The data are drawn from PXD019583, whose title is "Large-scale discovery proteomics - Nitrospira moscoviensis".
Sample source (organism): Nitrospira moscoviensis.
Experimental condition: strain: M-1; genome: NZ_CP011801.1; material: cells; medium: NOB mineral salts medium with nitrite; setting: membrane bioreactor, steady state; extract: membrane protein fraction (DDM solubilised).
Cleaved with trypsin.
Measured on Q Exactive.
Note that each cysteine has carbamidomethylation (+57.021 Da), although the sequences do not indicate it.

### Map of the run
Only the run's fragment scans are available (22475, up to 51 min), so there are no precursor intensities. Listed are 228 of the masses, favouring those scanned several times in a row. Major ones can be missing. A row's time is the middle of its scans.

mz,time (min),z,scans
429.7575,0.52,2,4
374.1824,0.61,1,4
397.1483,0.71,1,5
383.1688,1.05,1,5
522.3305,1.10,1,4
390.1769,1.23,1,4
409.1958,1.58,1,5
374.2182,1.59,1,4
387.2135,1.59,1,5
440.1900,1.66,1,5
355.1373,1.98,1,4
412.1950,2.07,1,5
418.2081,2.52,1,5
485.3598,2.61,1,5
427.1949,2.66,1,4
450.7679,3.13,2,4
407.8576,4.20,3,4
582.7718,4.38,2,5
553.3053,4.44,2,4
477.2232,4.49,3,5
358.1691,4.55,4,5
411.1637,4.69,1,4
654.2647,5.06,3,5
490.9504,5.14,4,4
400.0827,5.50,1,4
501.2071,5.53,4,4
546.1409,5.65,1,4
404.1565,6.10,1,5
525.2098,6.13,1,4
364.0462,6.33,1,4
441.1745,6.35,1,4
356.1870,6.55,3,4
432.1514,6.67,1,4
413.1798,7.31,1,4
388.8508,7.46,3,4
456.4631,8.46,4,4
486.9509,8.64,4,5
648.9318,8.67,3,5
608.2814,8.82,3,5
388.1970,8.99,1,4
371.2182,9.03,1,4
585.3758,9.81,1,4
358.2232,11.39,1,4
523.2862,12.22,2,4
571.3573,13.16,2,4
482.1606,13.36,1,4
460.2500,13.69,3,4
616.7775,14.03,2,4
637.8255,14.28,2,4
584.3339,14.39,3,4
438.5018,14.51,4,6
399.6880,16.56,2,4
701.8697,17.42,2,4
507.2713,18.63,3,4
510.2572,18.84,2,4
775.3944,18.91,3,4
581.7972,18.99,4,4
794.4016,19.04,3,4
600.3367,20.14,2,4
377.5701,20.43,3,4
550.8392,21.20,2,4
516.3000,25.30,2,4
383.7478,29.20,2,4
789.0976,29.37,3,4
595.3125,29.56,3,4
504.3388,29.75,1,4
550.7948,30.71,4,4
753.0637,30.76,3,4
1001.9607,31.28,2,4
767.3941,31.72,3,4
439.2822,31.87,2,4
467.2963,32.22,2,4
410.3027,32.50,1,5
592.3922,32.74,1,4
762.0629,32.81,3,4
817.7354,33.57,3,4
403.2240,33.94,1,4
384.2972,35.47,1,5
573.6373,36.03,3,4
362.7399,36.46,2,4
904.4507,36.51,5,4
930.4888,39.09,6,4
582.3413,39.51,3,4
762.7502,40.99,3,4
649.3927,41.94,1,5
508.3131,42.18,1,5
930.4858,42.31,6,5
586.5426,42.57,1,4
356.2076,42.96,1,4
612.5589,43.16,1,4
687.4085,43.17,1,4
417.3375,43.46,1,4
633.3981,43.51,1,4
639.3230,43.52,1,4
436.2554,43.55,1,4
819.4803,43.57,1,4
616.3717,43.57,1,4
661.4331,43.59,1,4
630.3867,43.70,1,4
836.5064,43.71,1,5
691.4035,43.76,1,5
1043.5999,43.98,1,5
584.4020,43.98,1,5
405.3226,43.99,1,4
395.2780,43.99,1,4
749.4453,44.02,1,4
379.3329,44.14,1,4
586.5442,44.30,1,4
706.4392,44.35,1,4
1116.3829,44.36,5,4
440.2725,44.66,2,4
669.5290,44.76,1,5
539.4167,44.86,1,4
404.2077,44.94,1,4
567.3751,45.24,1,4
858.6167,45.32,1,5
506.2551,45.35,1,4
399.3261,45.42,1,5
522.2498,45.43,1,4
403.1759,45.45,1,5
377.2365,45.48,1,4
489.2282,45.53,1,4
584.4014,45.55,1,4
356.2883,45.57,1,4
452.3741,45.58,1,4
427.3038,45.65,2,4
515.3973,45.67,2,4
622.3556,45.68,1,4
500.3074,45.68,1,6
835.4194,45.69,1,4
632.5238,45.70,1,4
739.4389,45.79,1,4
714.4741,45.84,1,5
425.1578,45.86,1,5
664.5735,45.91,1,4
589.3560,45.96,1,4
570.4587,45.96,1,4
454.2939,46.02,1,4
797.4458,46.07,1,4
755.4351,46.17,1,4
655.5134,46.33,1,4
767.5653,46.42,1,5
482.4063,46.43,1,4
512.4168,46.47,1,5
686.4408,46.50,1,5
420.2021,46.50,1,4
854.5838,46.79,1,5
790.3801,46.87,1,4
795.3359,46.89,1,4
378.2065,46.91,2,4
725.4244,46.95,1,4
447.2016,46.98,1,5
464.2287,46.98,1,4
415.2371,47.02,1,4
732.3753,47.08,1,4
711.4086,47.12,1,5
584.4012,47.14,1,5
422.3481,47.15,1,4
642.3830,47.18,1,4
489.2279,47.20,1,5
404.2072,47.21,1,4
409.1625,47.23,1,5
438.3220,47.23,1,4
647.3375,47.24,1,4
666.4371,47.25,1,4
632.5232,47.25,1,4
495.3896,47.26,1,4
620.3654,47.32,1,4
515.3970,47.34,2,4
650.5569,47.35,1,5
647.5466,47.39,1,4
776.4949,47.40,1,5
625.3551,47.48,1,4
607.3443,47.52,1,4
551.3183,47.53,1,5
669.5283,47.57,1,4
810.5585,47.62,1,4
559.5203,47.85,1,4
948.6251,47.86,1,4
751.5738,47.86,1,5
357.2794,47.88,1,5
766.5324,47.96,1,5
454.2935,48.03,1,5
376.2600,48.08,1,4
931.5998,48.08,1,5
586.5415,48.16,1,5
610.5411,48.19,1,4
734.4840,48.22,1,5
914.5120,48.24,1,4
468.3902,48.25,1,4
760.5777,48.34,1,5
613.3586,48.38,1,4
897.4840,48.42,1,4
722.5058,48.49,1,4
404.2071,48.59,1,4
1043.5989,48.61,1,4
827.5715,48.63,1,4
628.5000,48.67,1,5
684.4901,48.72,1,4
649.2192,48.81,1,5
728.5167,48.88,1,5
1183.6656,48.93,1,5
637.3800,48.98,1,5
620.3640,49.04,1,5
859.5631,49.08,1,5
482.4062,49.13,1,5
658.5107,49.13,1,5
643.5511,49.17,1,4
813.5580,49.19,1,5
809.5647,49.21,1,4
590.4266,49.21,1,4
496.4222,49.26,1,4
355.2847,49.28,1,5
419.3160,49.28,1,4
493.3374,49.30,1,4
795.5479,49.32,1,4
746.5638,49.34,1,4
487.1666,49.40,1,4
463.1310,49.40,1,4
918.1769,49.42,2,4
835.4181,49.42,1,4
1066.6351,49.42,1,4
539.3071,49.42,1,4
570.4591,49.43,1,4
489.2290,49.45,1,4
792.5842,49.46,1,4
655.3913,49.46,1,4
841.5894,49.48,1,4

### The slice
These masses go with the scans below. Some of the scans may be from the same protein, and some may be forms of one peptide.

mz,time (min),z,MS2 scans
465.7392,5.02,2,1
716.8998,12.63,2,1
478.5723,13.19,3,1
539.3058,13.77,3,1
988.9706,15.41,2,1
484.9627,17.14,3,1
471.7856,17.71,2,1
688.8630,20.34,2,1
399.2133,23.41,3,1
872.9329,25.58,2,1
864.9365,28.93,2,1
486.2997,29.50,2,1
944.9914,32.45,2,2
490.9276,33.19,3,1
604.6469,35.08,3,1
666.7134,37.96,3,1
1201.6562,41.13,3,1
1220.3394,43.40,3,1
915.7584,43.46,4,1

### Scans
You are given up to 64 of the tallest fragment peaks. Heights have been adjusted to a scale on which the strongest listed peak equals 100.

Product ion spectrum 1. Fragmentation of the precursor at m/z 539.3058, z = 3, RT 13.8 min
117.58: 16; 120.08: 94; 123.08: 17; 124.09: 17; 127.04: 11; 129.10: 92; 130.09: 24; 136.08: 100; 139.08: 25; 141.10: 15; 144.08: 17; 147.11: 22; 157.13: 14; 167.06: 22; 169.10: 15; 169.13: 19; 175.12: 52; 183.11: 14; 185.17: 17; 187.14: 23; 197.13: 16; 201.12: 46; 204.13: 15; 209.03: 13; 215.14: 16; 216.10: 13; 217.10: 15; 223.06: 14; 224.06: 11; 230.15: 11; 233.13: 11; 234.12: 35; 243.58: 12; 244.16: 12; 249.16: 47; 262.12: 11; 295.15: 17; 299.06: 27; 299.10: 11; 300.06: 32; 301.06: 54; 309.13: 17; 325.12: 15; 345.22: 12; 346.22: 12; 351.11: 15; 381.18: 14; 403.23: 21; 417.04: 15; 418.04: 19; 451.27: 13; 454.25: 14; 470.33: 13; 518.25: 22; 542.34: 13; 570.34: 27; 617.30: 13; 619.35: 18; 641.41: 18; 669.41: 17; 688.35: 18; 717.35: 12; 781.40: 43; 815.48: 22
Peaks accounted for: 129.10 y(1)-H2O, 130.09 y(1)-NH3, 147.11 y(1), 187.14 a(2), 197.13 b(2)-H2O, 215.14 b(2), 381.18 y(3), 451.27 b(4), 617.30 y(5), 619.35 b(6), 688.35 y(6), 815.48 b(8)
ID: TLVHPAPVIAVHM(ox)SK
Assignment confidence: probable

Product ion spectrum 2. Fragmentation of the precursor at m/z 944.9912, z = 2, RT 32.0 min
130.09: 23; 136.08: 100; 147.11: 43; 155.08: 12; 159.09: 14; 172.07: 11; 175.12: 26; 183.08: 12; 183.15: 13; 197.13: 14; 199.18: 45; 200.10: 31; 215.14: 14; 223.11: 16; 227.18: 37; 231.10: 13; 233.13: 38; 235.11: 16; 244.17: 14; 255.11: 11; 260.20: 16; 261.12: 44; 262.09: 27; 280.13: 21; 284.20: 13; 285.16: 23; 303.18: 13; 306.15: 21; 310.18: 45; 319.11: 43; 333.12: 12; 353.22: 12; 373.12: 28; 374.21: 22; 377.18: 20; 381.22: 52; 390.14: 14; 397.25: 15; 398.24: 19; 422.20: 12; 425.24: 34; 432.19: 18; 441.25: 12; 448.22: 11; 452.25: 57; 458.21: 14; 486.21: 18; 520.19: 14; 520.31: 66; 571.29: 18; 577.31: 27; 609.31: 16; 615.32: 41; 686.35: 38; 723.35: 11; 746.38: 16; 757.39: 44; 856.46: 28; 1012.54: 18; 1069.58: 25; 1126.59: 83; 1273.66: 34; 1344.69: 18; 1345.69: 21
Peaks accounted for: 130.09 y(1)-NH3, 136.08 Y immonium, 147.11 y(1), 172.07 internal GN, 199.18 a(2), 227.18 b(2), 235.11 internal AY, 262.09 internal NM(ox), 284.20 b(3), 285.16 internal LGN, 306.15 internal AAY, 310.18 y(2), 319.11 internal GNM(ox), 333.12 internal NM(ox)A, 377.18 internal AAYA, 381.22 y(3), 390.14 internal GNM(ox)A, 398.24 b(4), 432.19 internal LGNM(ox), 452.25 y(4), 615.32 y(5), 686.35 y(6), 746.38 y(15)^2, 757.39 y(7), 856.46 y(8), 1012.54 y(10), 1069.58 y(11), 1126.59 y(12), 1273.66 y(13), 1344.69 y(14), 1345.69 y(14) isotope
ID: ILGNM(ox)AFGGGVVAAYAAYK
Assignment confidence: secure

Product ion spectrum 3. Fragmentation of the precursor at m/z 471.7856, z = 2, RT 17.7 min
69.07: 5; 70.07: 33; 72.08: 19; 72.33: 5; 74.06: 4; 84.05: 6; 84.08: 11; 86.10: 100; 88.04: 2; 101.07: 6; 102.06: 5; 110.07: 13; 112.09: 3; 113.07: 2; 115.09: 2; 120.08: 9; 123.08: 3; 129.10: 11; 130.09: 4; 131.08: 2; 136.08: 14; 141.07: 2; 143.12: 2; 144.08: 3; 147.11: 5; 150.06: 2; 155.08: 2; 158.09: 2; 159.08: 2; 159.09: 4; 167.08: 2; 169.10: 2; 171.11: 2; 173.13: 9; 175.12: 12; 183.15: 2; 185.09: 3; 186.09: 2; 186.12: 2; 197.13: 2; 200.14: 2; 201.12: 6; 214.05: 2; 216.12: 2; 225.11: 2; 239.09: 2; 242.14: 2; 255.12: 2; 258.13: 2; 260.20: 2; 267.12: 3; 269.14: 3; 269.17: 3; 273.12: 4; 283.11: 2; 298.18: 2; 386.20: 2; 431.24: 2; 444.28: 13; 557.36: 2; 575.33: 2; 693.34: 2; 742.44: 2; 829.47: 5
Peaks accounted for: 70.07 P immonium, 84.05 Q-NH3 immonium, 84.08 K-NH3 immonium, 86.10 L/I immonium, 101.07 Q immonium, 129.10 y(1)-H2O, 130.09 y(1)-NH3, 147.11 y(1), 158.09 internal GQ-CO, 167.08 internal PS-H2O, 173.13 a(2), 185.09 internal PS, 186.09 internal GQ, 201.12 b(2), 260.20 y(2), 273.12 internal SGQ, 298.18 internal LPS, 386.20 b(4), 444.28 y(4), 557.36 y(5), 742.44 y(7), 829.47 y(8)
ID: ISGQLPSLK
Assignment confidence: secure

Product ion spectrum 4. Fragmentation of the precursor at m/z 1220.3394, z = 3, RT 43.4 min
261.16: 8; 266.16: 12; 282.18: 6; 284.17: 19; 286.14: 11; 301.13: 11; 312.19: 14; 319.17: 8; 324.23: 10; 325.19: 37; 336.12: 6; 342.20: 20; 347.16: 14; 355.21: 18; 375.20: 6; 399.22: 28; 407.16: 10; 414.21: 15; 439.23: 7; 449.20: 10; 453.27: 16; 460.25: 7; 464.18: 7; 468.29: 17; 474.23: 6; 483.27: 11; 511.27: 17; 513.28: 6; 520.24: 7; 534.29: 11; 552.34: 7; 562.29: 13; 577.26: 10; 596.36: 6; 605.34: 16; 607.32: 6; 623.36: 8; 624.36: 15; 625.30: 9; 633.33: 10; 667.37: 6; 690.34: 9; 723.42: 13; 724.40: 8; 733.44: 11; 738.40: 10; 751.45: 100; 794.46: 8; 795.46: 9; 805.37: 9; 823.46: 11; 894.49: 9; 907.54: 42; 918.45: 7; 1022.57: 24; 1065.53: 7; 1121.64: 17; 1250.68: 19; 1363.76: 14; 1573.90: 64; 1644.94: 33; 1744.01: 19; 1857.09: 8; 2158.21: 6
Peaks accounted for: 261.16 internal IF, 266.16 y(2)-H2O, 282.18 internal API, 284.17 y(2), 286.14 internal GDI, 301.13 internal NW, 324.23 internal PII, 325.19 internal LNP, 342.20 b(3), 355.21 y(3), 375.20 internal FLN, 399.22 b(4), 407.16 internal YAGD, 414.21 internal INW, 439.23 internal NPIN, 453.27 internal PIIE, 468.29 y(4), 511.27 internal PINW, 513.28 internal NWLV, 534.29 a(5), 552.34 internal PIIEV, 562.29 b(5), 605.34 internal PSVIAH, 624.36 internal PINWL, 633.33 b(6), 667.37 internal PIIEVD, 690.34 b(7), 723.42 internal PINWLV, 733.44 y(7)-H2O, 751.45 y(7), 805.37 b(8), 907.54 y(9), 918.45 b(9), 1022.57 y(10), 1065.53 b(10), 1121.64 y(11), 1250.68 y(12), 1363.76 y(13), 1573.90 y(15), 1644.94 y(16), 1744.01 y(17), 1857.09 y(18)
ID: DLLGYAGDIFLNPINWLVAPIIEVDGVPSVIAHK
Assignment confidence: secure

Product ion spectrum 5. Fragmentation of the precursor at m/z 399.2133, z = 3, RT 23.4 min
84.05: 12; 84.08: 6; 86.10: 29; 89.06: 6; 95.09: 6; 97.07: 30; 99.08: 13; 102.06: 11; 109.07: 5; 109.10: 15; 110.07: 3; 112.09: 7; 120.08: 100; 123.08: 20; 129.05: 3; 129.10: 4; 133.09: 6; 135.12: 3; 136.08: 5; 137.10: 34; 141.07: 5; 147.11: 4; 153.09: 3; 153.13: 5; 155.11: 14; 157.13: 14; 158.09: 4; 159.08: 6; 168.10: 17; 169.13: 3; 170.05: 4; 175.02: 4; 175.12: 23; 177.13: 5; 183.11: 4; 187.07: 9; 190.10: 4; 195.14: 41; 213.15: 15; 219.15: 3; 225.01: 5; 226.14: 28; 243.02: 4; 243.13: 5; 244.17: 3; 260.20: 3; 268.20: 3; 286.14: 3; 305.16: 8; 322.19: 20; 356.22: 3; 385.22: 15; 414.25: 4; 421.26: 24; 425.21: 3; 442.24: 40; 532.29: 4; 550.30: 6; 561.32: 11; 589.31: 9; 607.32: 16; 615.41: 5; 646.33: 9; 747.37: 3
Peaks accounted for: 84.05 E-H2O immonium, 86.10 L/I immonium, 102.06 E immonium, 112.09 R-NH3 immonium, 120.08 F immonium, 158.09 y(1)-NH3, 159.08 internal GE-CO, 175.12 y(1), 187.07 internal GE, 286.14 internal LDG, 305.16 y(2)-NH3, 322.19 y(2), 385.22 b(3), 414.25 a(4), 421.26 y(3), 425.21 b(4)-NH3, 442.24 b(4), 532.29 y(4)-H2O, 550.30 y(4), 561.32 a(5), 589.31 b(5), 607.32 y(5), 646.33 b(6)
ID: RLDGFGEVFR
Assignment confidence: secure

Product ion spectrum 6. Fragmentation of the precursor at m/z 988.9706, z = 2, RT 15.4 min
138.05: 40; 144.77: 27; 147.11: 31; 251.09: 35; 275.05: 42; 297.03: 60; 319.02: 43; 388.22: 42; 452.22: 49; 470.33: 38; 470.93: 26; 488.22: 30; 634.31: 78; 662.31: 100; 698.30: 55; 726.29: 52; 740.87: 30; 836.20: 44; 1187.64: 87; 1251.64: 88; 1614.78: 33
Peaks accounted for: 147.11 y(1), 388.22 y(4)-CH4SO, 452.22 y(4), 698.30 a(7), 726.29 b(7), 1187.64 y(12)-CH4SO, 1251.64 y(12)
ID: AM(ox)GGQQHPVLGNYGVM(ox)SAK
Assignment confidence: uncertain

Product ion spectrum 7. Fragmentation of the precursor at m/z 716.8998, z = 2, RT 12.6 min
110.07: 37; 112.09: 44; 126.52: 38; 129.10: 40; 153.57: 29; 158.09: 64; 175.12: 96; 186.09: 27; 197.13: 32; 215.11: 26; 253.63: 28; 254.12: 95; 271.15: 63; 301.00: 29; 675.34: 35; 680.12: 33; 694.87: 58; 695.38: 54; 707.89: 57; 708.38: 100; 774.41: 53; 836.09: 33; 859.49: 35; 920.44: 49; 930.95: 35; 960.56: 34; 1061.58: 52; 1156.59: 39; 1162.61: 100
Peaks accounted for: 112.09 R-NH3 immonium, 158.09 y(1)-NH3, 175.12 y(1), 215.11 y(2)-NH3, 254.12 b(2)-NH3, 271.15 b(2), 675.34 b(6), 707.89 p-H2O^2, 708.38 p-NH3^2, 774.41 b(7), 859.49 y(8), 960.56 y(9), 1061.58 y(10)
ID: NRTTTTVVQLSGR
Assignment confidence: secure

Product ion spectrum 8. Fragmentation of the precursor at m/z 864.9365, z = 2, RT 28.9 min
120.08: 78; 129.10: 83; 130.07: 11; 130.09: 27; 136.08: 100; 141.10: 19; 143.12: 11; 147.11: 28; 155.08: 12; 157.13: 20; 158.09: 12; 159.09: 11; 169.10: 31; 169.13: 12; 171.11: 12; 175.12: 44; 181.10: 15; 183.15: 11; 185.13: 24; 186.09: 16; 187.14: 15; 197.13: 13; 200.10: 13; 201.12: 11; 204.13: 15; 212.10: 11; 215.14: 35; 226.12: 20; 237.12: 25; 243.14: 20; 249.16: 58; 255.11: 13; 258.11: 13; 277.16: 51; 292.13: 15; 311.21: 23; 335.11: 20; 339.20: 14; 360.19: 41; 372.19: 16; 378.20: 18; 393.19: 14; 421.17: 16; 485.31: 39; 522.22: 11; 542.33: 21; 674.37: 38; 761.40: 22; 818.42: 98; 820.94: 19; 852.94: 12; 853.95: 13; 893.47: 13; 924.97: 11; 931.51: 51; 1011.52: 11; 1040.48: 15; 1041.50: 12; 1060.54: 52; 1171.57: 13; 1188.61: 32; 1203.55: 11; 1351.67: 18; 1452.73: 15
Peaks accounted for: 136.08 Y immonium, 141.10 internal PA-CO, 143.12 internal IG-CO, 157.13 internal AI-CO, 158.09 y(1)-NH3, 169.10 internal PA, 171.11 internal IG, 175.12 y(1), 185.13 internal AI, 187.14 internal LT-CO, 197.13 internal LT-H2O, 215.14 internal LT, 243.14 internal EI, 249.16 a(2), 258.11 internal QE, 277.16 b(2), 292.13 internal YQ, 360.19 b(3)-H2O, 372.19 y(7)-H2O^2, 378.20 b(3), 393.19 y(3), 522.22 internal TYQE, 674.37 y(6), 761.40 y(7), 818.42 y(8), 931.51 y(9), 1060.54 y(10), 1171.57 y(11)-NH3, 1188.61 y(11), 1351.67 y(12), 1452.73 y(13)
ID: YLTYQEIGSPAIMSR
Assignment confidence: secure

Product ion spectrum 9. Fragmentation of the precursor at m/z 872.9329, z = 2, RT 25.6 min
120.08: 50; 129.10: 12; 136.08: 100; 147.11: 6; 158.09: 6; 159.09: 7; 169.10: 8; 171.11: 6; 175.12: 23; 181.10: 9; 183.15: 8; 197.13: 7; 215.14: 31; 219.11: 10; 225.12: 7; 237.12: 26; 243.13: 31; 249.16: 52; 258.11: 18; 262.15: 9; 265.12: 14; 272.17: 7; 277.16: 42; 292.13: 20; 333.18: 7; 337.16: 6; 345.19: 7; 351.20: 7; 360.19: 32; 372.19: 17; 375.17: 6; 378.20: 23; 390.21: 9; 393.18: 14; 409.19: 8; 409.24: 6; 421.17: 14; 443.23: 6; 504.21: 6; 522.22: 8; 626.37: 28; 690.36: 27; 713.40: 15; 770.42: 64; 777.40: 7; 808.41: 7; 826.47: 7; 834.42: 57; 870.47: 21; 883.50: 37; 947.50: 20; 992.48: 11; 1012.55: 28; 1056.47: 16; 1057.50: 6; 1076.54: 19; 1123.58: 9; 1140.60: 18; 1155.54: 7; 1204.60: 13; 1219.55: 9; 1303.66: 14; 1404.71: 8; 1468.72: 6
Compared with scan 8, this peptide measures about 15.99 Da heavier. Recurring here: scan 8's b(2), b(3) and y(1). Moved by the same mass: that scan's y(3) to 409.19, y(6) to 690.36, y(7) to 777.40, y(8) to 834.42, y(9) to 947.50.
Peaks accounted for: 136.08 Y immonium, 158.09 y(1)-NH3, 175.12 y(1), 249.16 a(2), 262.15 y(2), 277.16 b(2), 345.19 y(3)-CH4SO, 360.19 b(3)-H2O, 375.17 internal TYQ-H2O, 378.20 b(3), 393.18 internal TYQ, 409.19 y(3), 421.17 internal YQE, 522.22 internal TYQE, 626.37 y(6)-CH4SO, 690.36 y(6), 713.40 y(7)-CH4SO, 770.42 y(8)-CH4SO, 777.40 y(7), 834.42 y(8), 883.50 y(9)-CH4SO, 947.50 y(9), 1012.55 y(10)-CH4SO, 1076.54 y(10), 1140.60 y(11)-CH4SO, 1204.60 y(11), 1303.66 y(12)-CH4SO, 1404.71 y(13)-CH4SO, 1468.72 y(13)
ID: YLTYQEIGSPAIM(ox)SR
Assignment confidence: secure

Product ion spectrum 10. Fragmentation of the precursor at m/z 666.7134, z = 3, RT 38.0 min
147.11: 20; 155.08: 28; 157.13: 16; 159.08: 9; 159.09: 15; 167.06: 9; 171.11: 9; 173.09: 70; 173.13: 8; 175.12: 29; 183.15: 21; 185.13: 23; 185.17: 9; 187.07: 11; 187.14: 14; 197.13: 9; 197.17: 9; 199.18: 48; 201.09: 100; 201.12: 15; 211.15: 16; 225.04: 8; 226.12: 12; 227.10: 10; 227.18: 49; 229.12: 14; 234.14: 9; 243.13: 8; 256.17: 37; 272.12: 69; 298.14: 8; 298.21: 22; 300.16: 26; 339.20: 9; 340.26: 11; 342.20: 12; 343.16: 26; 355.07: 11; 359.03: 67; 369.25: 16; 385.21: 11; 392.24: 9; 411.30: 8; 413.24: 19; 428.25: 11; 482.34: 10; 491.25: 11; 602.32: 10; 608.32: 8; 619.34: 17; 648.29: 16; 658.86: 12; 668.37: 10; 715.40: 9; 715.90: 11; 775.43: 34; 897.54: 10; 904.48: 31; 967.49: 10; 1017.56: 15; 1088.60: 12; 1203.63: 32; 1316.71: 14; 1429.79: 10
Peaks accounted for: 147.11 y(1), 157.13 internal AL-CO, 159.08 internal DA-CO, 173.09 a(2), 185.13 internal AL, 187.07 internal DA, 199.18 internal LL-CO, 201.09 b(2), 201.12 internal ID-CO, 227.18 internal LL, 229.12 internal ID, 234.14 y(2), 243.13 internal LE, 256.17 internal AAL, 272.12 b(3), 298.21 internal ALL, 300.16 internal IDA, 340.26 internal LLL, 342.20 internal LID, 343.16 b(4), 369.25 internal AALL, 385.21 internal EAAL, 411.30 internal ALLL, 413.24 internal LIDA, 491.25 y(4), 602.32 y(11)^2, 619.34 y(5), 658.86 y(12)^2, 715.40 y(13)^2, 715.90 y(13)^2 isotope, 775.43 y(7), 904.48 y(8), 1017.56 y(9), 1088.60 y(10), 1203.63 y(11), 1316.71 y(12), 1429.79 y(13)
ID: AEAALLLIDALEGVKEQSK
Assignment confidence: secure

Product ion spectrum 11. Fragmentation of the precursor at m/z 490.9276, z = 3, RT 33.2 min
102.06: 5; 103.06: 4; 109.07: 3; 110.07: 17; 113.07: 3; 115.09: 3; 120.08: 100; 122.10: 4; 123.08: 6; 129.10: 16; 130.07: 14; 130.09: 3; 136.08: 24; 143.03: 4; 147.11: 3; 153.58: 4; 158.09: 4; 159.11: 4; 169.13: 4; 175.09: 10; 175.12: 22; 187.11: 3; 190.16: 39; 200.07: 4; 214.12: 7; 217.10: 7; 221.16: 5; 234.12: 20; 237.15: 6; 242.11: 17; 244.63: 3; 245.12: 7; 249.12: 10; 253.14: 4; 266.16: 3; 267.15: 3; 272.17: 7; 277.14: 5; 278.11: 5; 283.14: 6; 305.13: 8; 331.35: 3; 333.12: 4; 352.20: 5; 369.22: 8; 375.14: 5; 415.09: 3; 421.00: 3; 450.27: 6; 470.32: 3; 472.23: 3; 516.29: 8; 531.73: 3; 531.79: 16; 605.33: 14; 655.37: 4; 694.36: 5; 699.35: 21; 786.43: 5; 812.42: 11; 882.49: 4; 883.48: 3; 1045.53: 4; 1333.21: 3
Peaks accounted for: 120.08 F immonium, 136.08 Y immonium, 158.09 y(1)-NH3, 175.12 y(1), 234.12 a(2), 272.17 y(2), 278.11 internal YN, 352.20 y(3)-NH3, 369.22 y(3), 450.27 y(7)^2, 516.29 y(4), 531.79 y(8)^2, 605.33 y(9)^2, 655.37 y(5)-NH3, 882.49 y(7)-NH3
ID: NFFYNLRFPPR
Assignment confidence: secure

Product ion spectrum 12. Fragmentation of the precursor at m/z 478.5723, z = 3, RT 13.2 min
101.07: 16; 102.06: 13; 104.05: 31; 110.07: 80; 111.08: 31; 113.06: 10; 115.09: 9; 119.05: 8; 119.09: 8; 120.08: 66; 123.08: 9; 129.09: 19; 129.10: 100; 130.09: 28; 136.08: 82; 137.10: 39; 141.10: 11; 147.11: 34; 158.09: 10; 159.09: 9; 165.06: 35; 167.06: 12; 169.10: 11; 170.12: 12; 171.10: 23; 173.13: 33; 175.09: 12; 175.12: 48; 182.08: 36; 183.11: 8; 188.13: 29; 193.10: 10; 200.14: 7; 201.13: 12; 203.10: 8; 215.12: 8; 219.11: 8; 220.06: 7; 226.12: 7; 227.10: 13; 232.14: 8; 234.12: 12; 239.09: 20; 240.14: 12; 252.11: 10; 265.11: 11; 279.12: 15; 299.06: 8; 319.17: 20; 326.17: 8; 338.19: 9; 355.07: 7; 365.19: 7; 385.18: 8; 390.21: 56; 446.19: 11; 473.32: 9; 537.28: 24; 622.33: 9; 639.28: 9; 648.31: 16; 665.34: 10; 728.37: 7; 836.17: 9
Peaks accounted for: 101.07 Q immonium, 104.05 M immonium, 110.07 H immonium, 120.08 F immonium, 158.09 y(1)-NH3, 173.13 a(2), 175.12 y(1), 183.11 b(2)-H2O, 201.13 b(2), 215.12 y(2)-NH3, 232.14 y(2), 319.17 y(3), 338.19 b(3), 365.19 internal HNL, 385.18 b(7)^2, 390.21 y(4), 537.28 y(5), 622.33 b(6), 648.31 y(6)-NH3, 665.34 y(6)
ID: TVHNLGM(ox)QFASGR
Assignment confidence: secure

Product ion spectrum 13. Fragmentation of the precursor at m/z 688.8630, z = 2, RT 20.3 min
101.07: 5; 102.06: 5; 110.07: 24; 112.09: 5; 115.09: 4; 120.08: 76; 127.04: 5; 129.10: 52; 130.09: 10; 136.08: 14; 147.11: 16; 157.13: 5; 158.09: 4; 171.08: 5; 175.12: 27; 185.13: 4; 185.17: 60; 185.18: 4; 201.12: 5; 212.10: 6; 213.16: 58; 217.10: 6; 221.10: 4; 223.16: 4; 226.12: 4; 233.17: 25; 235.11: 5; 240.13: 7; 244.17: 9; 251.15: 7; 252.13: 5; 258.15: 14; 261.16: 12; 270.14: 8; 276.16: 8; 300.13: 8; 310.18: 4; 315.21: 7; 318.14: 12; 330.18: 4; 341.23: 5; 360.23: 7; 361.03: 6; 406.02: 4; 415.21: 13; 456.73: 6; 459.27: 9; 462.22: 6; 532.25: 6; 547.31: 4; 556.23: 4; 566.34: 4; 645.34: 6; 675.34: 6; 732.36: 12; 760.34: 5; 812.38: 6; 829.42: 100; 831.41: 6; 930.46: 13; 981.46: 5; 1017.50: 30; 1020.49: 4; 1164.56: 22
Peaks accounted for: 102.06 E immonium, 112.09 R-NH3 immonium, 120.08 F immonium, 158.09 y(1)-NH3, 175.12 y(1), 185.17 a(2), 213.16 b(2), 217.10 internal FS-H2O, 233.17 internal LF-CO, 235.11 internal FS, 261.16 internal LF, 360.23 b(3), 415.21 y(8)^2, 456.73 y(9)-H2O^2, 459.27 y(4), 556.23 internal PGSENA, 675.34 y(6), 732.36 y(7), 829.42 y(8), 930.46 y(9), 1017.50 y(10), 1164.56 y(11)
ID: VLFSTPGSENAVR
Assignment confidence: secure

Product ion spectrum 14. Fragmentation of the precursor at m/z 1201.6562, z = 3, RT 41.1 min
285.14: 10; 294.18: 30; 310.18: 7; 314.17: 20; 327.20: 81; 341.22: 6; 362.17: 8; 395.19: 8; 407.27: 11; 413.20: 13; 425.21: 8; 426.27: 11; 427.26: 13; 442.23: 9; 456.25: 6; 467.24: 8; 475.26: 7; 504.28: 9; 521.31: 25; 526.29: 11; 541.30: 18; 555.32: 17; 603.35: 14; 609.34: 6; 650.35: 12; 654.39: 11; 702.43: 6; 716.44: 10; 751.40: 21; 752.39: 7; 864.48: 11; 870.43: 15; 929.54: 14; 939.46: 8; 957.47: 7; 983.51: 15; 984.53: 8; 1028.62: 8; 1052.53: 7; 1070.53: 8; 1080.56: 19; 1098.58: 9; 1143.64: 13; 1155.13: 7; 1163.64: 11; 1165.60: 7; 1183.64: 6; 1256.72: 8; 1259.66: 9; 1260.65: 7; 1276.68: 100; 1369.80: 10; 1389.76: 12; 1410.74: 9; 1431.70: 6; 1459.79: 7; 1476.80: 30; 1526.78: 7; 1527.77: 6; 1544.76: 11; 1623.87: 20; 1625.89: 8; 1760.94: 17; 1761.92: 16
Peaks accounted for: nothing assigned
ID: not identified

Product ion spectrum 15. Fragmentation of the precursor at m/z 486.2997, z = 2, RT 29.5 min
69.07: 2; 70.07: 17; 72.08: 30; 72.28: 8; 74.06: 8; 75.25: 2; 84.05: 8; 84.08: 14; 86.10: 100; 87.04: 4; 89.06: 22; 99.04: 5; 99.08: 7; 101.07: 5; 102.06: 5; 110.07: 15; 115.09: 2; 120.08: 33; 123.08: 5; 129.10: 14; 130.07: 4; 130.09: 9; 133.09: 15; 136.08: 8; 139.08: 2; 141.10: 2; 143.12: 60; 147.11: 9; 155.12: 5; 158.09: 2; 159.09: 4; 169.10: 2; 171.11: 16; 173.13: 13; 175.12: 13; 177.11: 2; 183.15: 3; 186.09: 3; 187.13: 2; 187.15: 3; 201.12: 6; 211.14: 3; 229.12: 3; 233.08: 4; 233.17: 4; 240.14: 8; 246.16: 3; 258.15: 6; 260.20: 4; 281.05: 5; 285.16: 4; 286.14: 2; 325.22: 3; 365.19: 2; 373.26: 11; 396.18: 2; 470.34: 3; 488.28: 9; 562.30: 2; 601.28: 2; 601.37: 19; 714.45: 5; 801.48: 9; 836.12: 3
Peaks accounted for: 72.08 V immonium, 86.10 L/I immonium, 143.12 a(2), 158.09 y(1)-NH3, 171.11 b(2), 173.13 internal LS-CO, 175.12 y(1), 201.12 internal LS, 229.12 internal LD, 240.14 b(3)-H2O, 258.15 b(3), 373.26 y(3), 488.28 y(4), 601.37 y(5), 714.45 y(6), 801.48 y(7)
ID: GLSILDVVR
Assignment confidence: secure

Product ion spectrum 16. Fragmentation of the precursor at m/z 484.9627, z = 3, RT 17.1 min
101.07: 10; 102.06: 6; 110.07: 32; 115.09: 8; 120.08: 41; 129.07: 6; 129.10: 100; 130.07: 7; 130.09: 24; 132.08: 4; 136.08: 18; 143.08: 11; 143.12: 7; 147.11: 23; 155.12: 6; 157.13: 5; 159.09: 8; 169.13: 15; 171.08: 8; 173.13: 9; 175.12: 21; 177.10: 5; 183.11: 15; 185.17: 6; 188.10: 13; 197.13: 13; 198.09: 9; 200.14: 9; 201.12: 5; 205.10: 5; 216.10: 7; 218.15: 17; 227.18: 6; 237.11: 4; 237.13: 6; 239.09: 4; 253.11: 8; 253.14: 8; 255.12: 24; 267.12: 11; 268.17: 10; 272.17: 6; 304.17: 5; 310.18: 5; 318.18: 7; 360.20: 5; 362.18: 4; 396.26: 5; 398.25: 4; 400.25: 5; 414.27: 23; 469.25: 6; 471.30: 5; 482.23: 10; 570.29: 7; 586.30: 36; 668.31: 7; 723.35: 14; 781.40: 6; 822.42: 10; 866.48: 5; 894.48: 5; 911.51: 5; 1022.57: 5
Peaks accounted for: 101.07 a(1), 129.10 y(1)-H2O, 130.09 y(1)-NH3, 147.11 y(1), 159.09 W immonium, 200.14 a(2), 201.12 y(2)-NH3, 218.15 y(2), 268.17 internal PVA, 396.26 y(4)-H2O, 414.27 y(4), 482.23 b(4)-NH3, 668.31 b(5)-NH3, 781.40 b(6)-NH3, 894.48 b(7)-NH3, 911.51 b(7), 1022.57 b(8)-NH3
ID: QVDRWILKPVAK
Assignment confidence: probable

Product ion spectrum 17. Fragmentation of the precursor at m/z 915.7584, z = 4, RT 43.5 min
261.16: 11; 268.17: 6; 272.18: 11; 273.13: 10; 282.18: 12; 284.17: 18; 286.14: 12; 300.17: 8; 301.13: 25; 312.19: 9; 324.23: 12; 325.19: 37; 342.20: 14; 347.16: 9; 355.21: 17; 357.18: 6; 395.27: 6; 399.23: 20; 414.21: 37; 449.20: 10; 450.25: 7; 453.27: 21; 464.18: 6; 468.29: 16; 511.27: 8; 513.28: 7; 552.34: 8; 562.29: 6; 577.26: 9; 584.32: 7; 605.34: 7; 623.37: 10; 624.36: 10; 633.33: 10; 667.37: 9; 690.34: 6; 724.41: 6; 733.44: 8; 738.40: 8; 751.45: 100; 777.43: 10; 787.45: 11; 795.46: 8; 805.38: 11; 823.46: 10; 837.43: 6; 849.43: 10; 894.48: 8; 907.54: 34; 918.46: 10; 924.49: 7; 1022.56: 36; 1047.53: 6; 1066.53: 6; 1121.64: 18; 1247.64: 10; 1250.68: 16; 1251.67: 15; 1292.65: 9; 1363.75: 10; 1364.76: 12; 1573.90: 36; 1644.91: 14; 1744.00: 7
Peaks accounted for: 261.16 internal IF, 268.17 internal VAP, 272.18 internal WL-CO, 273.13 internal NW-CO, 282.18 internal API, 284.17 y(2), 286.14 internal GDI, 300.17 internal WL, 301.13 internal NW, 324.23 internal PII, 325.19 internal LNP, 342.20 b(3), 355.21 y(3), 357.18 internal AGDI, 395.27 internal APII, 399.23 b(4), 414.21 internal INW, 453.27 internal PIIE, 468.29 y(4), 513.28 internal NWLV, 552.34 internal PIIEV, 562.29 b(5), 605.34 internal PSVIAH, 624.36 internal PINWL, 633.33 b(6), 667.37 internal PIIEVD, 690.34 b(7), 733.44 y(7)-H2O, 751.45 y(7), 787.45 y(15)^2, 805.38 b(8), 907.54 y(9), 918.46 b(9), 1022.56 y(10), 1047.53 b(10)-H2O, 1121.64 y(11), 1250.68 y(12), 1292.65 b(12), 1363.75 y(13), 1364.76 y(13) isotope, 1573.90 y(15), 1644.91 y(16), 1744.00 y(17)
ID: DLLGYAGDIFLNPINWLVAPIIEVDGVPSVIAHK isolated at M+1
Assignment confidence: probable

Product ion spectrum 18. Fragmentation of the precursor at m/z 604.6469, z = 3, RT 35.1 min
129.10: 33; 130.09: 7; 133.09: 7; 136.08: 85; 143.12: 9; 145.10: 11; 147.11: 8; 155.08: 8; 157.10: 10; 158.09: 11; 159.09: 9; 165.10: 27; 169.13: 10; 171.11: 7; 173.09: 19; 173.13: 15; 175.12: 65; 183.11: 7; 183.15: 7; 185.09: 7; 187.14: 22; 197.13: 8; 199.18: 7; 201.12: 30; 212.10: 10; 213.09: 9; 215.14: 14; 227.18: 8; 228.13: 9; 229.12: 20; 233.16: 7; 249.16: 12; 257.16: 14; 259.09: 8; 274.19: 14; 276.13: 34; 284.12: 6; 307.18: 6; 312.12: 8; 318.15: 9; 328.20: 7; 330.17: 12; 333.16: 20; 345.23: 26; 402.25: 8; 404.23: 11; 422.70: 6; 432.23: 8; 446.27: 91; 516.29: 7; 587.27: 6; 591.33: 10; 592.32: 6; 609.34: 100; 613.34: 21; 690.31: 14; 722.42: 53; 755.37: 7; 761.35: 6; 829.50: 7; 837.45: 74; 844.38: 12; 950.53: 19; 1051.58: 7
Peaks accounted for: 129.10 internal GV-CO, 136.08 Y immonium, 143.12 internal AV-CO, 145.10 internal AT-CO, 155.08 internal AT-H2O, 157.10 internal GV, 158.09 y(1)-NH3, 171.11 internal AV, 173.09 internal AT, 175.12 y(1), 187.14 internal TL-CO, 197.13 internal TL-H2O, 201.12 internal VE-CO, 215.14 internal TL, 229.12 internal VE, 257.16 y(2)-NH3, 274.19 y(2), 276.13 b(2), 328.20 y(3)-NH3, 330.17 internal TLD, 333.16 b(3), 345.23 y(3), 404.23 a(4), 432.23 b(4), 446.27 y(4), 591.33 y(5)-H2O, 609.34 y(5), 690.31 b(6), 722.42 y(6), 761.35 b(7), 837.45 y(7), 844.38 b(8)-H2O, 950.53 y(8), 1051.58 y(9)
ID: FQGVEEATLDLYTAVR
Assignment confidence: secure

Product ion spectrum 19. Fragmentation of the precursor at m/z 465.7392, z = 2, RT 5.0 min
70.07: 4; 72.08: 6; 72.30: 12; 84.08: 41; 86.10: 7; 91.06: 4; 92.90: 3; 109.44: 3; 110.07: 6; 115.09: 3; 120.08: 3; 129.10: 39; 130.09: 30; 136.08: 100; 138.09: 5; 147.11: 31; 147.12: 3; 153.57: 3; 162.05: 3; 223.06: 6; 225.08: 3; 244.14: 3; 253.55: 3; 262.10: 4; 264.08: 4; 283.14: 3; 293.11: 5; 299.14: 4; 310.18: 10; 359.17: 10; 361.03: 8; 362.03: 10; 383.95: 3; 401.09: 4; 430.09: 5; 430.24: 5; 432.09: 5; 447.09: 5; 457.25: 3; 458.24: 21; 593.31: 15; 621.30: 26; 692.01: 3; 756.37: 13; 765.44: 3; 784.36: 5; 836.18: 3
Peaks accounted for: 72.08 V immonium, 84.08 K-NH3 immonium, 129.10 y(1)-H2O, 130.09 y(1)-NH3, 136.08 Y immonium, 147.11 y(1), 244.14 b(2), 310.18 y(2), 359.17 b(3), 430.24 a(4), 458.24 b(4), 593.31 a(5), 621.30 b(5), 784.36 b(6)
ID: SRDVYYK
Assignment confidence: secure

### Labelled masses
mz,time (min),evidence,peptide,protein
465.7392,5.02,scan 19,SRDVYYK,Cytochrome ubiquinol oxidase subunit I (A0A0K2GGF2)
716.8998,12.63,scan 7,NRTTTTVVQLSGR,Putative VacJ-like lipoprotein (A0A0K2GJ00)
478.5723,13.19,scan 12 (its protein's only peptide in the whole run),TVHNLGM(ox)QFASGR,HTH luxR-type domain-containing protein (A0A0K2GBB2) (rests on one peptide)
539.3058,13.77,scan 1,TLVHPAPVIAVHM(ox)SK,cysNC
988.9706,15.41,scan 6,AM(ox)GGQQHPVLGNYGVM(ox)SAK (uncertain),"Cytochrome ubiquinol oxidase subunit I (A0A0K2GGF2), if the peptide is right"
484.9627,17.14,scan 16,QVDRWILKPVAK,Putative VacJ-like lipoprotein (A0A0K2GJ00)
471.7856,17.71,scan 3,ISGQLPSLK,prcA
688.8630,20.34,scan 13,VLFSTPGSENAVR,moaB
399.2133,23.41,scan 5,RLDGFGEVFR,moaB
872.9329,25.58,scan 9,YLTYQEIGSPAIM(ox)SR,moaB
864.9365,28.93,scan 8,YLTYQEIGSPAIMSR,moaB
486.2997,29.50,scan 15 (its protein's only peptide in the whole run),GLSILDVVR,acrB (rests on one peptide)
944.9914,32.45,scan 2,ILGNM(ox)AFGGGVVAAYAAYK,Cytochrome ubiquinol oxidase subunit I (A0A0K2GGF2)
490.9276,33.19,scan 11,NFFYNLRFPPR,Putative VacJ-like lipoprotein (A0A0K2GJ00)
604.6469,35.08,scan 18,FQGVEEATLDLYTAVR,Putative VacJ-like lipoprotein (A0A0K2GJ00)
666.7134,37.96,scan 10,AEAALLLIDALEGVKEQSK,cysNC
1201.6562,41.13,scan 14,unknown,-
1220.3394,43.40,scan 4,DLLGYAGDIFLNPINWLVAPIIEVDGVPSVIAHK,Putative VacJ-like lipoprotein (A0A0K2GJ00)
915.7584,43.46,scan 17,DLLGYAGDIFLNPINWLVAPIIEVDGVPSVIAHK isolated at M+1,Putative VacJ-like lipoprotein (A0A0K2GJ00)

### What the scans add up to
- Scans 1 and 10: 2 peptides of sulfate adenylyltransferase (cysNC, A0A0K2G723). These scans cover residues 114-132 and 552-566 of its 616 residues.
- Scans 2 and 19: 2 peptides of Cytochrome ubiquinol oxidase subunit I (NITMOv2_3643, A0A0K2GGF2). These scans cover residues 51-57 and 267-285 of its 634 residues. Scan 6 may belong here too.
- Scans 4, 7, 11, 16, 17 and 18: 5 peptides of Putative VacJ-like lipoprotein (NITMOv2_4549, A0A0K2GJ00). These scans cover residues 99-110, 126-136, 210-256 and 271-286 of its 299 residues.
- Scans 5, 8, 9 and 13: 3 peptides of Molybdenum cofactor biosynthesis protein B (moaB, A0A0K2GB33). These scans cover residues 104-128 and 138-150 of its 170 residues.